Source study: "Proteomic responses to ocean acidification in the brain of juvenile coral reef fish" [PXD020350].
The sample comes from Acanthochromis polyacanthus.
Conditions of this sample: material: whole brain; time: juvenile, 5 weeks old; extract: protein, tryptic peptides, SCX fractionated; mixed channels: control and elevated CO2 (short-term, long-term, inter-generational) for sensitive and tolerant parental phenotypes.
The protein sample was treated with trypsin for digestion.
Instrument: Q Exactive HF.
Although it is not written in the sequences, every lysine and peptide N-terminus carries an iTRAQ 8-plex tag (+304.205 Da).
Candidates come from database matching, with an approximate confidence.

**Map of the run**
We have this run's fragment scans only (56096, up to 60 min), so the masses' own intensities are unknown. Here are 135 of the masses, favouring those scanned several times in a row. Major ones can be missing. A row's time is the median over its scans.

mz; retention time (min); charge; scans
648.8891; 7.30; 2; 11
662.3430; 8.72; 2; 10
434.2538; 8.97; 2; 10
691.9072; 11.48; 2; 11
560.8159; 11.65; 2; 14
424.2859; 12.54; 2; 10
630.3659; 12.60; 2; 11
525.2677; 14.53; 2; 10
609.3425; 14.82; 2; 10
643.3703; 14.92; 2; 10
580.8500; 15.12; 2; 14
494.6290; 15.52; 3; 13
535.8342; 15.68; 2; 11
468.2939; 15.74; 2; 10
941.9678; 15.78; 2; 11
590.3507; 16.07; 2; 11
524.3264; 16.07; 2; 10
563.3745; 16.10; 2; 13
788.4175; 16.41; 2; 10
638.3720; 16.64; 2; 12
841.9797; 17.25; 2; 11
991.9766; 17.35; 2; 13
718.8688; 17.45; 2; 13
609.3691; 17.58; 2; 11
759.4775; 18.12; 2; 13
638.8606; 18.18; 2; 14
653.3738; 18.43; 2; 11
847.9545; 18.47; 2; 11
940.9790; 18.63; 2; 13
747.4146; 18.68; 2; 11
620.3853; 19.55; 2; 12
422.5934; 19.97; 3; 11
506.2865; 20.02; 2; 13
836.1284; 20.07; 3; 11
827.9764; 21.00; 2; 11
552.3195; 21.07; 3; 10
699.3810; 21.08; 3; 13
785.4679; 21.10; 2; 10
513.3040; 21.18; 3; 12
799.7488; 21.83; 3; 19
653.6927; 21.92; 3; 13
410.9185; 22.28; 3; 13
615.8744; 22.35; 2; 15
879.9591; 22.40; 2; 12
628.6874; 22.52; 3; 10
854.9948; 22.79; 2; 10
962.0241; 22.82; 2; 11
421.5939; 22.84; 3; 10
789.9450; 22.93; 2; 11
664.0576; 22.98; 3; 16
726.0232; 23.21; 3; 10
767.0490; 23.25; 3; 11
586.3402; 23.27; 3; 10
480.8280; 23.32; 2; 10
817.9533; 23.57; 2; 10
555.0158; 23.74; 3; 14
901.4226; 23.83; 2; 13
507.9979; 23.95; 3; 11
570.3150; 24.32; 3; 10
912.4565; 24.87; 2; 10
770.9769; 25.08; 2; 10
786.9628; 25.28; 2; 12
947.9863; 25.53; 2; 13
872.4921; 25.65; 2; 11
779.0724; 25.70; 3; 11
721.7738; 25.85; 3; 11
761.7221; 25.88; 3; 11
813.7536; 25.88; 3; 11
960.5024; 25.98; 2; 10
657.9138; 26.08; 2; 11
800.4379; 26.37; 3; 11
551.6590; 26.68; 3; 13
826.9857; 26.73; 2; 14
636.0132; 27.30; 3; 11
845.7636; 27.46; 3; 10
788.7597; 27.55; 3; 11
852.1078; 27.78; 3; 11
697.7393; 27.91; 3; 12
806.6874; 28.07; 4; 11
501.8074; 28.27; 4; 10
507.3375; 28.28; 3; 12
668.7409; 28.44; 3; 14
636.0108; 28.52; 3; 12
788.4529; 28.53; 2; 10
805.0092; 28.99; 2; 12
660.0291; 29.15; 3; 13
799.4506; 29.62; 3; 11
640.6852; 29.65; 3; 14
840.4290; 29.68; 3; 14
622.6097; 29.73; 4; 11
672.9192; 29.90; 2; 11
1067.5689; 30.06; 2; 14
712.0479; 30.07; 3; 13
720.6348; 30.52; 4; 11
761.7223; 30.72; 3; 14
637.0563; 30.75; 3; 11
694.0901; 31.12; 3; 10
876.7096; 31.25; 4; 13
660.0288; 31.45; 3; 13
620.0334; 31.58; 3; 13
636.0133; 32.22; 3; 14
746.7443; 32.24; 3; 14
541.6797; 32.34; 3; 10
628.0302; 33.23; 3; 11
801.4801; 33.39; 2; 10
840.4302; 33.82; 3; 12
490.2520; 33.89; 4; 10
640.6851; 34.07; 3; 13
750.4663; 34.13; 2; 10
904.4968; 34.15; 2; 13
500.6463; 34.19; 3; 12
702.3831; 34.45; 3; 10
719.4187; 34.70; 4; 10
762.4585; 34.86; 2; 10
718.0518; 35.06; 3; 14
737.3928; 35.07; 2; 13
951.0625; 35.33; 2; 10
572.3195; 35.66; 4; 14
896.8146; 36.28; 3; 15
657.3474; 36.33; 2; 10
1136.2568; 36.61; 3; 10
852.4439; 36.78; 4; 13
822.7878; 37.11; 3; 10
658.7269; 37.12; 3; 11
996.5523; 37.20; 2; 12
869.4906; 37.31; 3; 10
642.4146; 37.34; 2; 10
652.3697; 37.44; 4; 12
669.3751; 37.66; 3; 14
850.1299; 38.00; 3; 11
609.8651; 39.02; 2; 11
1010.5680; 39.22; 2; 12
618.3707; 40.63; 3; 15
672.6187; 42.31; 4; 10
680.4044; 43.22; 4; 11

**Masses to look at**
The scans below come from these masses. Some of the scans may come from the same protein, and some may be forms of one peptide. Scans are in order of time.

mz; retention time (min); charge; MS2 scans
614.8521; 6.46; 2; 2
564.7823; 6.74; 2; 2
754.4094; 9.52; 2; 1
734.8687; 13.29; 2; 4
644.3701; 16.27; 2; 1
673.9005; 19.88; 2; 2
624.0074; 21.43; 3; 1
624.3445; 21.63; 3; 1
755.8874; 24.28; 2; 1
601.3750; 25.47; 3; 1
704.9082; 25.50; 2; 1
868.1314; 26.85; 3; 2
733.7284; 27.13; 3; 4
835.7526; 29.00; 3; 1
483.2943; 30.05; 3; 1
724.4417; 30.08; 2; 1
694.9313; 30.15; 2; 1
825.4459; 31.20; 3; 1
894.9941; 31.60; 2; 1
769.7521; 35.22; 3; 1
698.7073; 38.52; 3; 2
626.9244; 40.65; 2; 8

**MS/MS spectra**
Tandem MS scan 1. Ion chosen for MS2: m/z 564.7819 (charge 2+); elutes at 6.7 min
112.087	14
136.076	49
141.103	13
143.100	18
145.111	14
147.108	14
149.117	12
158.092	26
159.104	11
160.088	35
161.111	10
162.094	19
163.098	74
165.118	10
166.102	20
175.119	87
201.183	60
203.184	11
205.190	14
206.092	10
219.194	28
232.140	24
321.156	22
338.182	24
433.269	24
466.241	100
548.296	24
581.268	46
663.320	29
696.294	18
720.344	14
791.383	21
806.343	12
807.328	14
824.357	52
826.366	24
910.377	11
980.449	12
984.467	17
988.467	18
Fragment annotation: [(175.119, "y1 +R"), (338.182, "y2 +Y"), (466.241, "y4 +GA"), (581.268, "y5 +D"), (696.294, "y6 +D"), (433.269, "b1 +Q"), (548.296, "b2 +D"), (663.320, "b3 +D"), (720.344, "b4 +G"), (791.383, "b5 +A"), (158.092, "y1-NH3"), (321.156, "y2-NH3"), (112.087, "immonium R-NH3"), (136.076, "immonium Y")]
First choice: QDDGAYR (0.99)

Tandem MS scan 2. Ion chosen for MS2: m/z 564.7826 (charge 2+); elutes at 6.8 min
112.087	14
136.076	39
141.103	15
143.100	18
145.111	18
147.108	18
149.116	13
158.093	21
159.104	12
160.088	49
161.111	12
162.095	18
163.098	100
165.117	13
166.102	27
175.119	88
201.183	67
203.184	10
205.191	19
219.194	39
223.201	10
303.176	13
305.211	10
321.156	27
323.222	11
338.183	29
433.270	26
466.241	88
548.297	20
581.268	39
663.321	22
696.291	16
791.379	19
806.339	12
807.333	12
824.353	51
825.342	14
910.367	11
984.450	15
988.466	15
The same precursor as scan 1 and at about the same time. Recurring here: scan 1's b2, b3, b5, y1, y2, y4, y5 and y6.
Fragment annotation: [(175.119, "y1 +R"), (338.183, "y2 +Y"), (466.241, "y4 +GA"), (581.268, "y5 +D"), (696.291, "y6 +D"), (433.270, "b1 +Q"), (548.297, "b2 +D"), (663.321, "b3 +D"), (791.379, "b5 +GA"), (158.093, "y1-NH3"), (321.156, "y2-NH3"), (112.087, "immonium R-NH3"), (136.076, "immonium Y"), (305.211, "tag ion")]
First choice: QDDGAYR (0.99)

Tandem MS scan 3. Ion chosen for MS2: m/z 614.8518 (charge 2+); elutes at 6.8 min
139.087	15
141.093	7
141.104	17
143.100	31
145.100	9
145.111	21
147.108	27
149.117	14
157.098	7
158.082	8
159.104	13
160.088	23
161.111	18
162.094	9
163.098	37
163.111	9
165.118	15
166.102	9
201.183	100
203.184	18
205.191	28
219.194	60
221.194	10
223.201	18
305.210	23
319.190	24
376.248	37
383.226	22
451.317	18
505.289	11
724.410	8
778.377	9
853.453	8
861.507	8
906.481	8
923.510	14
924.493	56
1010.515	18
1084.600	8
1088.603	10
Fragment annotation: -
First choice: none found

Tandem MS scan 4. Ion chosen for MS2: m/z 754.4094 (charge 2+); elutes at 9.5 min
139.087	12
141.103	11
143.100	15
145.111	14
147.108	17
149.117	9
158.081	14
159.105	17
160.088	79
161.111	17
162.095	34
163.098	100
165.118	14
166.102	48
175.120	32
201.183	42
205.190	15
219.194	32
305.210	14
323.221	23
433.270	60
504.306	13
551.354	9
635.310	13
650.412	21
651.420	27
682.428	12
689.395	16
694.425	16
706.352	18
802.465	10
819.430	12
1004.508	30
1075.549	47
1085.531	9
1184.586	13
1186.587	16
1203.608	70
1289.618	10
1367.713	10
Fragment annotation: [(175.120, "y1 +R"), (635.310, "y6"), (706.352, "y7 +A"), (819.430, "y8 +I"), (1004.508, "y10 +GQ"), (1075.549, "y11 +A"), (433.270, "b1 +Q"), (504.306, "b2 +A"), (689.395, "b4 +GQ"), (802.465, "b5 +I"), (305.210, "tag ion")]
First choice: QAGQIAGQSSTR (0.99)

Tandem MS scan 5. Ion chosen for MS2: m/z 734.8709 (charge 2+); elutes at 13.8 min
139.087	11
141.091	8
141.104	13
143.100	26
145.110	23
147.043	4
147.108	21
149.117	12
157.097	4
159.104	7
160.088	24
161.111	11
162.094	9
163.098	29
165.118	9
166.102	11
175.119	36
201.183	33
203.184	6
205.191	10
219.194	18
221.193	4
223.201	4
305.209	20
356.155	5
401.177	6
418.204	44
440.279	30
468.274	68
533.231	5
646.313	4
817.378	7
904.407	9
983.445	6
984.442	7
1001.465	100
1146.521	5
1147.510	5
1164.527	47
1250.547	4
Fragment annotation: [(175.119, "y1 +R"), (418.204, "y3 +NE"), (533.231, "y4 +D"), (646.313, "y5 +I"), (817.378, "y7 +GN"), (904.407, "y8 +S"), (1001.465, "y9 +P"), (468.274, "b1 +Y"), (401.177, "y3-NH3"), (983.445, "y9-H2O"), (984.442, "y9-NH3"), (440.279, "a1"), (356.155, "int. PSGN")]
First choice: YPSGNIDNER (0.99)

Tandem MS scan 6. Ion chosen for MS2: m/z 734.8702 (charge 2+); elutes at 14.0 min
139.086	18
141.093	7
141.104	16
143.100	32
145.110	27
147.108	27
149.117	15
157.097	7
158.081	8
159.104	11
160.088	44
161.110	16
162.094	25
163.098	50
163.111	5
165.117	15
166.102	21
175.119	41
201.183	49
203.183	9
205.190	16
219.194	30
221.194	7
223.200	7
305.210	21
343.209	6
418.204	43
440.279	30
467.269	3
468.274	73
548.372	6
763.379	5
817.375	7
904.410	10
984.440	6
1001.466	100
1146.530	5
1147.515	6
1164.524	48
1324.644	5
The same precursor as scan 5 and at about the same time. Shared peaks include that scan's b1, y1, y3, y7, y8 and y9.
Fragment annotation: [(175.119, "y1 +R"), (418.204, "y3 +NE"), (817.375, "y7"), (904.410, "y8 +S"), (1001.466, "y9 +P"), (468.274, "b1 +Y"), (984.440, "y9-NH3"), (440.279, "a1"), (305.210, "tag ion")]
First choice: YPSGNIDNER (0.99)

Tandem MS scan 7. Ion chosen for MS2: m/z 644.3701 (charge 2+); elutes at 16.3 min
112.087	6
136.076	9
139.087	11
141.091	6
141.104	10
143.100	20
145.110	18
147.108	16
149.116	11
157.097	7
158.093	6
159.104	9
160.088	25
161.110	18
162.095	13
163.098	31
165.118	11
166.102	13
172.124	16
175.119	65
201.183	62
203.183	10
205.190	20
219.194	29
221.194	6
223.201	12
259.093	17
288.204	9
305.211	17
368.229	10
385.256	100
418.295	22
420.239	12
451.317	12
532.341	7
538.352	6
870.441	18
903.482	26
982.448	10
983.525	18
Fragment annotation: [(175.119, "y1 +R"), (288.204, "y2 +L"), (385.256, "y3 +P"), (870.441, "y7"), (418.295, "b1 +I"), (532.341, "b2 +N"), (903.482, "b5 +QQD"), (158.093, "y1-NH3"), (368.229, "y3-NH3"), (112.087, "immonium R-NH3"), (305.211, "tag ion")]
First choice: INQQDPLR (0.99)

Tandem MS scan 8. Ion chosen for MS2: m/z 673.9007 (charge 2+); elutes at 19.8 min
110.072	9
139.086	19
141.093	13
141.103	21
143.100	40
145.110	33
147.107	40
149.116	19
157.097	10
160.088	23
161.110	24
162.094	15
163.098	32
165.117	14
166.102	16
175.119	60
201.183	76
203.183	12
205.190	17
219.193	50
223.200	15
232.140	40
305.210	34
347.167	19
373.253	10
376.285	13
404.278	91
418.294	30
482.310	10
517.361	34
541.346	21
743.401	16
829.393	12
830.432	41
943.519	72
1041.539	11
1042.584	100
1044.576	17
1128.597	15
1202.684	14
Fragment annotation: [(175.119, "y1 +R"), (373.253, "y3 +VV"), (743.401, "y7"), (830.432, "y8 +S"), (943.519, "y9 +I"), (404.278, "b1 +V"), (517.361, "b2 +I"), (376.285, "a1"), (305.210, "tag ion")]
First choice: VISGPSEVVR (0.99)

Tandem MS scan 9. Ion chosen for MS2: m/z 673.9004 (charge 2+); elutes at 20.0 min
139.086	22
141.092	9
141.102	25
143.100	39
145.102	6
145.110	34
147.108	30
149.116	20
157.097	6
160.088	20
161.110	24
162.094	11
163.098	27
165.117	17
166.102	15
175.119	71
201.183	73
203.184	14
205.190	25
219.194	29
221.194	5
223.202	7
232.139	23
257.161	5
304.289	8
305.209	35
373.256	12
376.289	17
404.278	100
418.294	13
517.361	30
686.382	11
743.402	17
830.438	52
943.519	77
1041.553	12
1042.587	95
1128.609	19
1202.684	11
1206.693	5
Same precursor as scan 8 and at about the same time. Shared peaks include scan 8's b1, b2, y1, y3, y7, y8 and y9.
Fragment annotation: [(175.119, "y1 +R"), (373.256, "y3 +VV"), (686.382, "y6 +PSE"), (743.402, "y7 +G"), (830.438, "y8 +S"), (943.519, "y9 +I"), (404.278, "b1 +V"), (517.361, "b2 +I"), (257.161, "y2-NH3"), (376.289, "a1"), (305.209, "tag ion")]
First choice: VISGPSEVVR (0.99)

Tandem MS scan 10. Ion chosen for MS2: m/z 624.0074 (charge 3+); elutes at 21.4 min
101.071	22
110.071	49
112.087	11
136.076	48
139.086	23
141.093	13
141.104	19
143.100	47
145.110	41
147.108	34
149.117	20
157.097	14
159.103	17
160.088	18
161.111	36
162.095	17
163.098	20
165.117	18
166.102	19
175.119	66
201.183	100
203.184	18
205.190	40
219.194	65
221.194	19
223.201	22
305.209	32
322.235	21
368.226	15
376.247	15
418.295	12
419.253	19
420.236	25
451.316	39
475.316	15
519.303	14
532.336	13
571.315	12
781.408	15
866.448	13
Fragment annotation: [(175.119, "y1 +R"), (419.253, "b1 +N"), (532.336, "b2 +L"), (101.071, "immonium Q"), (110.071, "immonium H"), (112.087, "immonium R-NH3")]
First choice: NLEQISEQIHAQR (0.90)

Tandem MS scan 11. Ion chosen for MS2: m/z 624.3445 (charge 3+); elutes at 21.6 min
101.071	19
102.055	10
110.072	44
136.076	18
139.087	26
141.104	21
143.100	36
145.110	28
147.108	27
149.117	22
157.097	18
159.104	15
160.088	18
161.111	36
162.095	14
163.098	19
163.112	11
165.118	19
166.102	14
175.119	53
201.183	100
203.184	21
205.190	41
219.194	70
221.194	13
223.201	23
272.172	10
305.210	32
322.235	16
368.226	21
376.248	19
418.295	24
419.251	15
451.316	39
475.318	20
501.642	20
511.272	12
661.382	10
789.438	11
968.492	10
Fragment annotation: [(175.119, "y1 +R"), (511.272, "y4 +HAQ"), (968.492, "y8"), (419.251, "b1 +N"), (661.382, "b3 +LE"), (789.438, "b4 +Q"), (101.071, "immonium Q"), (102.055, "immonium E"), (110.072, "immonium H"), (305.210, "tag ion")]
First choice: NLEQISEQIHAQR as its M+1 isotope (0.65)

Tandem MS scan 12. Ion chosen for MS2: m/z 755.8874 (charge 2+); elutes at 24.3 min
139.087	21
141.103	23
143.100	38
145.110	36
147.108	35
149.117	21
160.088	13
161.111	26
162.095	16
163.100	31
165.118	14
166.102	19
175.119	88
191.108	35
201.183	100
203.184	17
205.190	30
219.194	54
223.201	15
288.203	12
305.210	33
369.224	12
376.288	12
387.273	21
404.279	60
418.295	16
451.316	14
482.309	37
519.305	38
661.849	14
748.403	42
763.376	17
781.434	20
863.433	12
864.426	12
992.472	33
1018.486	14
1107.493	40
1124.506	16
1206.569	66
Fragment annotation: [(175.119, "y1 +R"), (387.273, "y3 +LV"), (748.403, "y6 +TME"), (863.433, "y7 +D"), (992.472, "y8 +E"), (1107.493, "y9 +D"), (404.279, "b1 +V"), (519.305, "b2 +D"), (763.376, "b4 +ED"), (864.426, "b5 +T"), (1124.506, "b7 +ME"), (376.288, "a1"), (305.210, "tag ion")]
First choice: VDEDTMELVR (0.99)

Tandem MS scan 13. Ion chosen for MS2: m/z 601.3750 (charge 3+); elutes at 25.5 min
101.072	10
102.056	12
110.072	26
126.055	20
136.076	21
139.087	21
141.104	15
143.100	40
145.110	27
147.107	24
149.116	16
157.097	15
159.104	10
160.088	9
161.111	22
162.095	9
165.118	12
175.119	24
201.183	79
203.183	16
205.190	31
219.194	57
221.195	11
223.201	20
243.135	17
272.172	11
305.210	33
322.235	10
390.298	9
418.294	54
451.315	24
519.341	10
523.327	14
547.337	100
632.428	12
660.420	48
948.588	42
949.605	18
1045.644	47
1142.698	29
Fragment annotation: [(175.119, "y1 +R"), (272.172, "y2 +P"), (948.588, "y5 +PFK"), (1045.644, "y6 +P"), (523.327, "y6^2+"), (1142.698, "y7 +P"), (418.294, "b1 +L"), (547.337, "b2 +E"), (660.420, "b3 +I"), (390.298, "a1"), (519.341, "a2"), (632.428, "a3"), (102.056, "immonium E"), (305.210, "tag ion")]
First choice: LEIPPPFKPR (0.99)

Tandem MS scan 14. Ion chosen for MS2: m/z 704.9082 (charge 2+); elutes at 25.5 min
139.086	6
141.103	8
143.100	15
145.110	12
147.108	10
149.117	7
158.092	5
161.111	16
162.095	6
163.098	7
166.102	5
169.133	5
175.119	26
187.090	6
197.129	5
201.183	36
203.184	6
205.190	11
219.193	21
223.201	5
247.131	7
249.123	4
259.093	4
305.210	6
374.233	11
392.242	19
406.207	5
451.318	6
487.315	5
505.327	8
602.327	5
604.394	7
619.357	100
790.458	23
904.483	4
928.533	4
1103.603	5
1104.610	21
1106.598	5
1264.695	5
Fragment annotation: [(175.119, "y1 +R"), (619.357, "y5"), (904.483, "y8 +VAD"), (392.242, "b1 +S"), (505.327, "b2 +I"), (604.394, "b3 +V"), (790.458, "b5 +AD"), (158.092, "y1-NH3"), (406.207, "y3-NH3"), (602.327, "y5-NH3"), (487.315, "b2-H2O"), (169.133, "int. PV-CO"), (197.129, "int. PV"), (249.123, "int. TF"), (305.210, "tag ion")]
First choice: SIVADPVTFR (0.99)

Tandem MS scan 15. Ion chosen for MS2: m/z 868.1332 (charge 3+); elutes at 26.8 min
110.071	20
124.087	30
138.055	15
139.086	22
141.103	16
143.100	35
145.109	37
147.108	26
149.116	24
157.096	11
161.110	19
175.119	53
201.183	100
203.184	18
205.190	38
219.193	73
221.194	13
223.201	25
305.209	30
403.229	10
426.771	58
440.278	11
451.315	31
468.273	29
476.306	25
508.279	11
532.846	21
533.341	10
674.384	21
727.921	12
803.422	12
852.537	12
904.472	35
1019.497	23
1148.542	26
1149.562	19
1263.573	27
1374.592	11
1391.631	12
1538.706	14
Fragment annotation: [(175.119, "y1 +R"), (403.229, "y3 +VE"), (674.384, "y6 +SAL"), (803.422, "y7 +E"), (904.472, "y8 +T"), (1019.497, "y9 +D"), (1148.542, "y10 +E"), (1263.573, "y11 +D"), (1391.631, "y12 +Q"), (1538.706, "y13 +F"), (852.537, "b2 +KD"), (426.771, "b2^2+"), (476.306, "b3^2+ +V"), (532.846, "b4^2+ +L"), (727.921, "b7^2+ +FQD"), (1374.592, "y12-NH3"), (305.209, "tag ion")]
First choice: KDVLFQDEDTESALVER (0.99)

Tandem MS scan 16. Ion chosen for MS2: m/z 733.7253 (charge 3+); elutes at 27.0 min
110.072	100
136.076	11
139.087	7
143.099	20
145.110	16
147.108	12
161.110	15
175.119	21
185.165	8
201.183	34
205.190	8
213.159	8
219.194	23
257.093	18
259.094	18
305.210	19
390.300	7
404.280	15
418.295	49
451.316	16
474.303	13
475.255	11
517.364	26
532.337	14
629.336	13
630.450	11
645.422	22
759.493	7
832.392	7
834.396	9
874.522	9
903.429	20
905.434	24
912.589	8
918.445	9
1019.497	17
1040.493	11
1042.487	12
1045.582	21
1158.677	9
Fragment annotation: [(175.119, "y1 +R"), (474.303, "y4 +VSL"), (918.445, "y8"), (1019.497, "y9 +T"), (404.280, "b1 +V"), (532.337, "b2 +Q"), (645.422, "b3 +L"), (912.589, "b6 +PVA"), (110.072, "immonium H"), (305.210, "tag ion")]
First choice: VQLPVAMHTEAEDVSLR (0.99)

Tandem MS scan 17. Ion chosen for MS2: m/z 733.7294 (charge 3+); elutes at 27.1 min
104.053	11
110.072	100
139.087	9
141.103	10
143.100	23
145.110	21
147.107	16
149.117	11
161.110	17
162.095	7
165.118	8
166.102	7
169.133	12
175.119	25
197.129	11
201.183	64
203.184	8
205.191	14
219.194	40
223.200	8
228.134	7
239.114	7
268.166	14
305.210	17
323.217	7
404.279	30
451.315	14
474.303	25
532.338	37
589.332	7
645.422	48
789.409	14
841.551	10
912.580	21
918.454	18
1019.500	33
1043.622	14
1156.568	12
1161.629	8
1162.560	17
Same precursor as scan 16 and at about the same time. Recurring here: that scan's b1, b2, b3, b6, y1, y4, y8 and y9.
Fragment annotation: [(175.119, "y1 +R"), (474.303, "y4 +VSL"), (589.332, "y5 +D"), (789.409, "y7 +AE"), (918.454, "y8 +E"), (1019.500, "y9 +T"), (1156.568, "y10 +H"), (404.279, "b1 +V"), (532.338, "b2 +Q"), (645.422, "b3 +L"), (841.551, "b5 +PV"), (912.580, "b6 +A"), (1043.622, "b7 +M"), (169.133, "int. PV-CO"), (197.129, "int. PV"), (239.114, "int. HT"), (268.166, "int. PVA"), (104.053, "immonium M"), (110.072, "immonium H")]
First choice: VQLPVAMHTEAEDVSLR (0.99)

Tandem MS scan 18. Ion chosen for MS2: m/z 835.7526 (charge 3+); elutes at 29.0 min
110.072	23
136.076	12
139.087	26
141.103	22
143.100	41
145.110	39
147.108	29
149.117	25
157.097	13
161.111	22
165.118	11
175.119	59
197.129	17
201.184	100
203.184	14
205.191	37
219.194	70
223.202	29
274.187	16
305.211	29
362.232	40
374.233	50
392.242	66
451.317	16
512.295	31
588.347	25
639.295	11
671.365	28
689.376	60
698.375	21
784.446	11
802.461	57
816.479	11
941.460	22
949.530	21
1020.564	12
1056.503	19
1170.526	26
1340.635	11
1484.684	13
Fragment annotation: [(175.119, "y1 +R"), (274.187, "y2 +V"), (512.295, "y4 +HT"), (698.375, "y5 +W"), (941.460, "y7 +NE"), (1170.526, "y9 +ND"), (1340.635, "y11 +GL"), (1484.684, "y13 +GS"), (362.232, "b1 +G"), (689.376, "b4 +PET"), (802.461, "b5 +I"), (949.530, "b6 +F"), (1020.564, "b7 +A"), (671.365, "b4-H2O"), (784.446, "b5-H2O"), (110.072, "immonium H"), (305.211, "tag ion")]
First choice: GPETIFAGSGLNDNEWHTVR as its M+1 isotope (0.99)

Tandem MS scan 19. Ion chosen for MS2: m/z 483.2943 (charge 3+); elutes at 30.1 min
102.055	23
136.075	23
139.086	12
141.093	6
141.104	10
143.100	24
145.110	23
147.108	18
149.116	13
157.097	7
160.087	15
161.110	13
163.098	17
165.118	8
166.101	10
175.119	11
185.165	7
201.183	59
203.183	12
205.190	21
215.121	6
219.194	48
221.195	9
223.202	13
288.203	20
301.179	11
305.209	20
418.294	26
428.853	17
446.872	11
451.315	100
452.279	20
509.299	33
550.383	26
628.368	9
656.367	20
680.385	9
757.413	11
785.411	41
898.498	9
Fragment annotation: [(451.315, "y1 +K"), (550.383, "y2 +V"), (452.279, "b1 +F"), (509.299, "b2 +G"), (656.367, "b3 +F"), (785.411, "b4 +E"), (898.498, "b5 +L"), (628.368, "a3"), (757.413, "a4"), (102.055, "immonium E"), (305.209, "tag ion")]
First choice: FGFELVK (0.99)

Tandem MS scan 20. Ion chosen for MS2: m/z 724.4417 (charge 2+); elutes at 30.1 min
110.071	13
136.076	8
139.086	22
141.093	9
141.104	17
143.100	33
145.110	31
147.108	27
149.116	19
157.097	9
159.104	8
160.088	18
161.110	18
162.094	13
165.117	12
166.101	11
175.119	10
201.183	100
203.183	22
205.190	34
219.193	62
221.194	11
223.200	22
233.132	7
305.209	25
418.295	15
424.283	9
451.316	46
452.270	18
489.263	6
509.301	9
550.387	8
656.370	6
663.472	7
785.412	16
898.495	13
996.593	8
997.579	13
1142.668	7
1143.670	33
Same neutral mass as scan 19, at another charge and at about the same time. Recurring here: scan 19's b2, b3, b4, b5, y1 and y2.
Fragment annotation: [(451.316, "y1 +K"), (550.387, "y2 +V"), (663.472, "y3 +L"), (996.593, "y6 +GFE"), (509.301, "b2 +FG"), (656.370, "b3 +F"), (785.412, "b4 +E"), (898.495, "b5 +L"), (997.579, "b6 +V"), (424.283, "a1"), (305.209, "tag ion")]
First choice: FGFELVK (0.99)

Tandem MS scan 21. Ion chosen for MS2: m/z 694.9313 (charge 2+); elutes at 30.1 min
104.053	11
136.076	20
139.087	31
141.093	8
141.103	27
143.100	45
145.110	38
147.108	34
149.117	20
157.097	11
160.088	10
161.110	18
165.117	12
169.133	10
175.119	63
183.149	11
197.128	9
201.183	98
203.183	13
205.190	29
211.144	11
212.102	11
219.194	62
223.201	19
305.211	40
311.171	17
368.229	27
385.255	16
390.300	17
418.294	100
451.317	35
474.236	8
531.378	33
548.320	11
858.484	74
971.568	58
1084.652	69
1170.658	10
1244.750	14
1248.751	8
Fragment annotation: [(175.119, "y1 +R"), (385.255, "y3 +PI"), (548.320, "y4 +Y"), (858.484, "y7 +PNV"), (971.568, "y8 +L"), (418.294, "b1 +I"), (531.378, "b2 +L"), (368.229, "y3-NH3"), (390.300, "a1"), (183.149, "int. LP-CO"), (211.144, "int. LP"), (212.102, "int. PN"), (311.171, "int. PNV"), (474.236, "int. PNVY"), (136.076, "immonium Y"), (305.211, "tag ion")]
First choice: ILPNVYPIR (0.99)

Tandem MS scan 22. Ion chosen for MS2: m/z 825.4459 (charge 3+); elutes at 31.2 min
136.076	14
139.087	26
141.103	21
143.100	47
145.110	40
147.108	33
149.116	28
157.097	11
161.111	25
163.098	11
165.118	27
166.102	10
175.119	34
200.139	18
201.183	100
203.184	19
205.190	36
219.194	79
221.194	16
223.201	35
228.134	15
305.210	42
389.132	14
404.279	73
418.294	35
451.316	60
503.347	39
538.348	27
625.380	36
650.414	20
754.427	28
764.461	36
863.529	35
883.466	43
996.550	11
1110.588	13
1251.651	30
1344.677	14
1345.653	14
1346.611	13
Fragment annotation: [(451.316, "y1 +K"), (538.348, "y2 +S"), (625.380, "y3 +S"), (754.427, "y4 +E"), (883.466, "y5 +E"), (996.550, "y6 +I"), (1110.588, "y7 +N"), (404.279, "b1 +V"), (503.347, "b2 +V"), (650.414, "b3 +F"), (764.461, "b4 +N"), (863.529, "b5 +V"), (1251.651, "b9"), (389.132, "int. GTDD"), (305.210, "tag ion")]
First choice: VVFNVGTDDINIEESSK (0.99)

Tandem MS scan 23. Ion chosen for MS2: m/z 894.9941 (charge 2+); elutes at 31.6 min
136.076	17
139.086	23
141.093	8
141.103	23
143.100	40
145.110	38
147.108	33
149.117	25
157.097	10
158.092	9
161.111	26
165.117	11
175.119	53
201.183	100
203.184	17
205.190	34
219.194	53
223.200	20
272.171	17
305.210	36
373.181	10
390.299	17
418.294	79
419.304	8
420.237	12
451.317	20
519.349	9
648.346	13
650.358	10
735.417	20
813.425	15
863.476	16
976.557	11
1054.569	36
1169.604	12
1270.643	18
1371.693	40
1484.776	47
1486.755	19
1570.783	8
Fragment annotation: [(175.119, "y1 +R"), (650.358, "y5"), (813.425, "y6 +Y"), (1054.569, "y8 +QI"), (1169.604, "y9 +D"), (1270.643, "y10 +T"), (1371.693, "y11 +T"), (418.294, "b1 +L"), (519.349, "b2 +T"), (735.417, "b4 +TD"), (863.476, "b5 +Q"), (976.557, "b6 +I"), (158.092, "y1-NH3"), (373.181, "y3-NH3"), (390.299, "a1"), (136.076, "immonium Y"), (305.210, "tag ion")]
First choice: LTTDQIYFLNTR (0.99)

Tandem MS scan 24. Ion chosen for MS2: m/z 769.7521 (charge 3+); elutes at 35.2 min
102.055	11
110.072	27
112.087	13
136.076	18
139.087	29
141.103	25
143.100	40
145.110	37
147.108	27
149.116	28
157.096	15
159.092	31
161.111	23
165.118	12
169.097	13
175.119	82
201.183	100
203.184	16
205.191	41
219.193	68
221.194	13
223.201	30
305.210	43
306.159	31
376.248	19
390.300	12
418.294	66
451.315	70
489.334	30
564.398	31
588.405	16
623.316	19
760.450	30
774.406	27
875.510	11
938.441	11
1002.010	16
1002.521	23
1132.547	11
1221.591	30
Fragment annotation: [(175.119, "y1 +R"), (623.316, "y5"), (938.441, "y7 +WE"), (1221.591, "y10 +PSV"), (774.406, "y13^2+ +GLR"), (418.294, "b1 +L"), (489.334, "b2 +A"), (588.405, "b3 +V"), (760.450, "b5 +GN(deam)"), (390.300, "a1"), (102.055, "immonium E"), (112.087, "immonium R-NH3"), (159.092, "immonium W")]
First choice: LAVGN(deam)GLRPSVWEAFTER (0.85)

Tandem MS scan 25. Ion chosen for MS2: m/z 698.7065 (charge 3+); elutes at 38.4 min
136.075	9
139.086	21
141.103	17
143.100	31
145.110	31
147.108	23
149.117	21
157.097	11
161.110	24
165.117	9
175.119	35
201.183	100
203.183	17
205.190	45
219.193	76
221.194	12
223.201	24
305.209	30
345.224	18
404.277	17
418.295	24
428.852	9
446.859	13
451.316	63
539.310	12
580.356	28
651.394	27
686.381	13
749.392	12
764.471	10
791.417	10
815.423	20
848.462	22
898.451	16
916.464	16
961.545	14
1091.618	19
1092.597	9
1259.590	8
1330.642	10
Fragment annotation: [(451.316, "y1 +K"), (580.356, "y2 +E"), (651.394, "y3 +A"), (764.471, "y4 +L"), (539.310, "b2 +SF"), (686.381, "b3 +F"), (815.423, "b4 +E"), (916.464, "b5 +T"), (1259.590, "b8 +IDD"), (1330.642, "b9 +A"), (898.451, "b5-H2O"), (305.209, "tag ion")]
First choice: SFFETIDDALAEK (0.90)

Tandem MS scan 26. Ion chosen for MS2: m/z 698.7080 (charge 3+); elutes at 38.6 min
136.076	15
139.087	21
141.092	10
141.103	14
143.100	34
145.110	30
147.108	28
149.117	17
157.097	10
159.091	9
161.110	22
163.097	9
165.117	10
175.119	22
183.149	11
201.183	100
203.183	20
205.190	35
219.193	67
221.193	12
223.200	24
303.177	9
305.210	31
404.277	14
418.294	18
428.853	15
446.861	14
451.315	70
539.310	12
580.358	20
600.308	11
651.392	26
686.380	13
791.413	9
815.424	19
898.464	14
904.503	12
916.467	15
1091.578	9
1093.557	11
The same precursor as scan 25 and at about the same time. The peaks in common include that scan's b2, b3, b4, b5, y1, y2 and y3.
Fragment annotation: [(451.315, "y1 +K"), (580.358, "y2 +E"), (651.392, "y3 +A"), (539.310, "b2 +SF"), (686.380, "b3 +F"), (815.424, "b4 +E"), (916.467, "b5 +T"), (898.464, "b5-H2O"), (305.210, "tag ion")]
First choice: SFFETIDDALAEK (0.99)

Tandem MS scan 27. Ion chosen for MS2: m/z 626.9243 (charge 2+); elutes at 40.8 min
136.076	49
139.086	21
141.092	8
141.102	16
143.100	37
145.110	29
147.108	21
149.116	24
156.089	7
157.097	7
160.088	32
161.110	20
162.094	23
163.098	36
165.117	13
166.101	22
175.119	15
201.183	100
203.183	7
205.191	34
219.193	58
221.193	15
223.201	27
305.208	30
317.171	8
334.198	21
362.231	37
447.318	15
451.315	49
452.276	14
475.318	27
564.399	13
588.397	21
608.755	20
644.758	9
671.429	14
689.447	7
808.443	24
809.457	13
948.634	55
Fragment annotation: -
First choice: no reliable match

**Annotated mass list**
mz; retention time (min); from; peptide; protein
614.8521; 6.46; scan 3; unassigned; -
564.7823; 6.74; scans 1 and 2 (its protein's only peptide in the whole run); QDDGAYR; Catenin beta 1 (A0A3Q1EL19) (rests on one peptide)
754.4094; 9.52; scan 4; QAGQIAGQSSTR; TGF-beta-activated kinase 1 and MAP3K7-binding protein 1 (A0A3Q1EZW3)
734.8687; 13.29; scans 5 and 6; YPSGNIDNER; Neurexin 1 (A0A3Q1GBP6)
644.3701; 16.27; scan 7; INQQDPLR; Arachidonate--CoA ligase (A0A3Q1FS66)
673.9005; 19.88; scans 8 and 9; VISGPSEVVR; Neurexin 1 (A0A3Q1GBP6)
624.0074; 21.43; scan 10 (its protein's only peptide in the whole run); NLEQISEQIHAQR; SH3 domain-binding protein 5 (A0A3Q1FIU7) (rests on one peptide)
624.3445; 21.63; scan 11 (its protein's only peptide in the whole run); NLEQISEQIHAQR as its M+1 isotope (uncertain); SH3 domain-binding protein 5 (A0A3Q1FIU7), if the peptide is right (rests on one peptide)
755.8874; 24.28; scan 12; VDEDTMELVR; Arachidonate--CoA ligase (A0A3Q1FS66)
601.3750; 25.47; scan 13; LEIPPPFKPR; protein kinase C (A0A3Q1FAL5)
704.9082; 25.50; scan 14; SIVADPVTFR; Neurexin 1 (A0A3Q1GBP6)
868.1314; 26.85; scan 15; KDVLFQDEDTESALVER; protein kinase C (A0A3Q1FAL5)
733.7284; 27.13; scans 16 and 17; VQLPVAMHTEAEDVSLR; Neurexin 1 (A0A3Q1GBP6)
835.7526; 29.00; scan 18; GPETIFAGSGLNDNEWHTVR as its M+1 isotope; Neurexin 1 (A0A3Q1GBP6)
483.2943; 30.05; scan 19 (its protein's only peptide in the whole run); FGFELVK; hexokinase (A0A3Q1FSM1) (rests on one peptide)
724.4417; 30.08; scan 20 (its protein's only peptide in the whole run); FGFELVK; hexokinase (A0A3Q1FSM1) (rests on one peptide)
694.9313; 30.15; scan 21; ILPNVYPIR; Arachidonate--CoA ligase (A0A3Q1FS66)
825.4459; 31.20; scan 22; VVFNVGTDDINIEESSK; Neurexin 1 (A0A3Q1GBP6)
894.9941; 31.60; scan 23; LTTDQIYFLNTR; Arachidonate--CoA ligase (A0A3Q1FS66)
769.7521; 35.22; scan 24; LAVGN(deam)GLRPSVWEAFTER; Arachidonate--CoA ligase (A0A3Q1FS66)
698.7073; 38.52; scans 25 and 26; SFFETIDDALAEK; TGF-beta-activated kinase 1 and MAP3K7-binding protein 1 (A0A3Q1EZW3)
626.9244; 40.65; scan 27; unassigned; -

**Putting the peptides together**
- Scans 4, 25 and 26: 2 peptides of TGF-beta-activated kinase 1 and MAP3K7-binding protein 1 (A0A3Q1EZW3). These scans cover residues 115-127 and 233-244 of its 507 residues.
- Scans 5, 6, 8, 9, 14, 16, 17, 18 and 22: 6 peptides of Neurexin 1 (A0A3Q1GBP6). These scans cover residues 718-734, 783-802, 890-899, 1187-1203, 1235-1244 and 1407-1416 of its 1497 residues.
- Scans 7, 12, 21, 23 and 24: 5 peptides of Arachidonate--CoA ligase (A0A3Q1FS66). These scans cover residues 362-379, 414-422, 426-435, 456-463 and 615-626 of its 648 residues.
- Scans 13 and 15: 2 peptides of protein kinase C (A0A3Q1FAL5). These scans cover residues 552-568 and 788-797 of its 851 residues.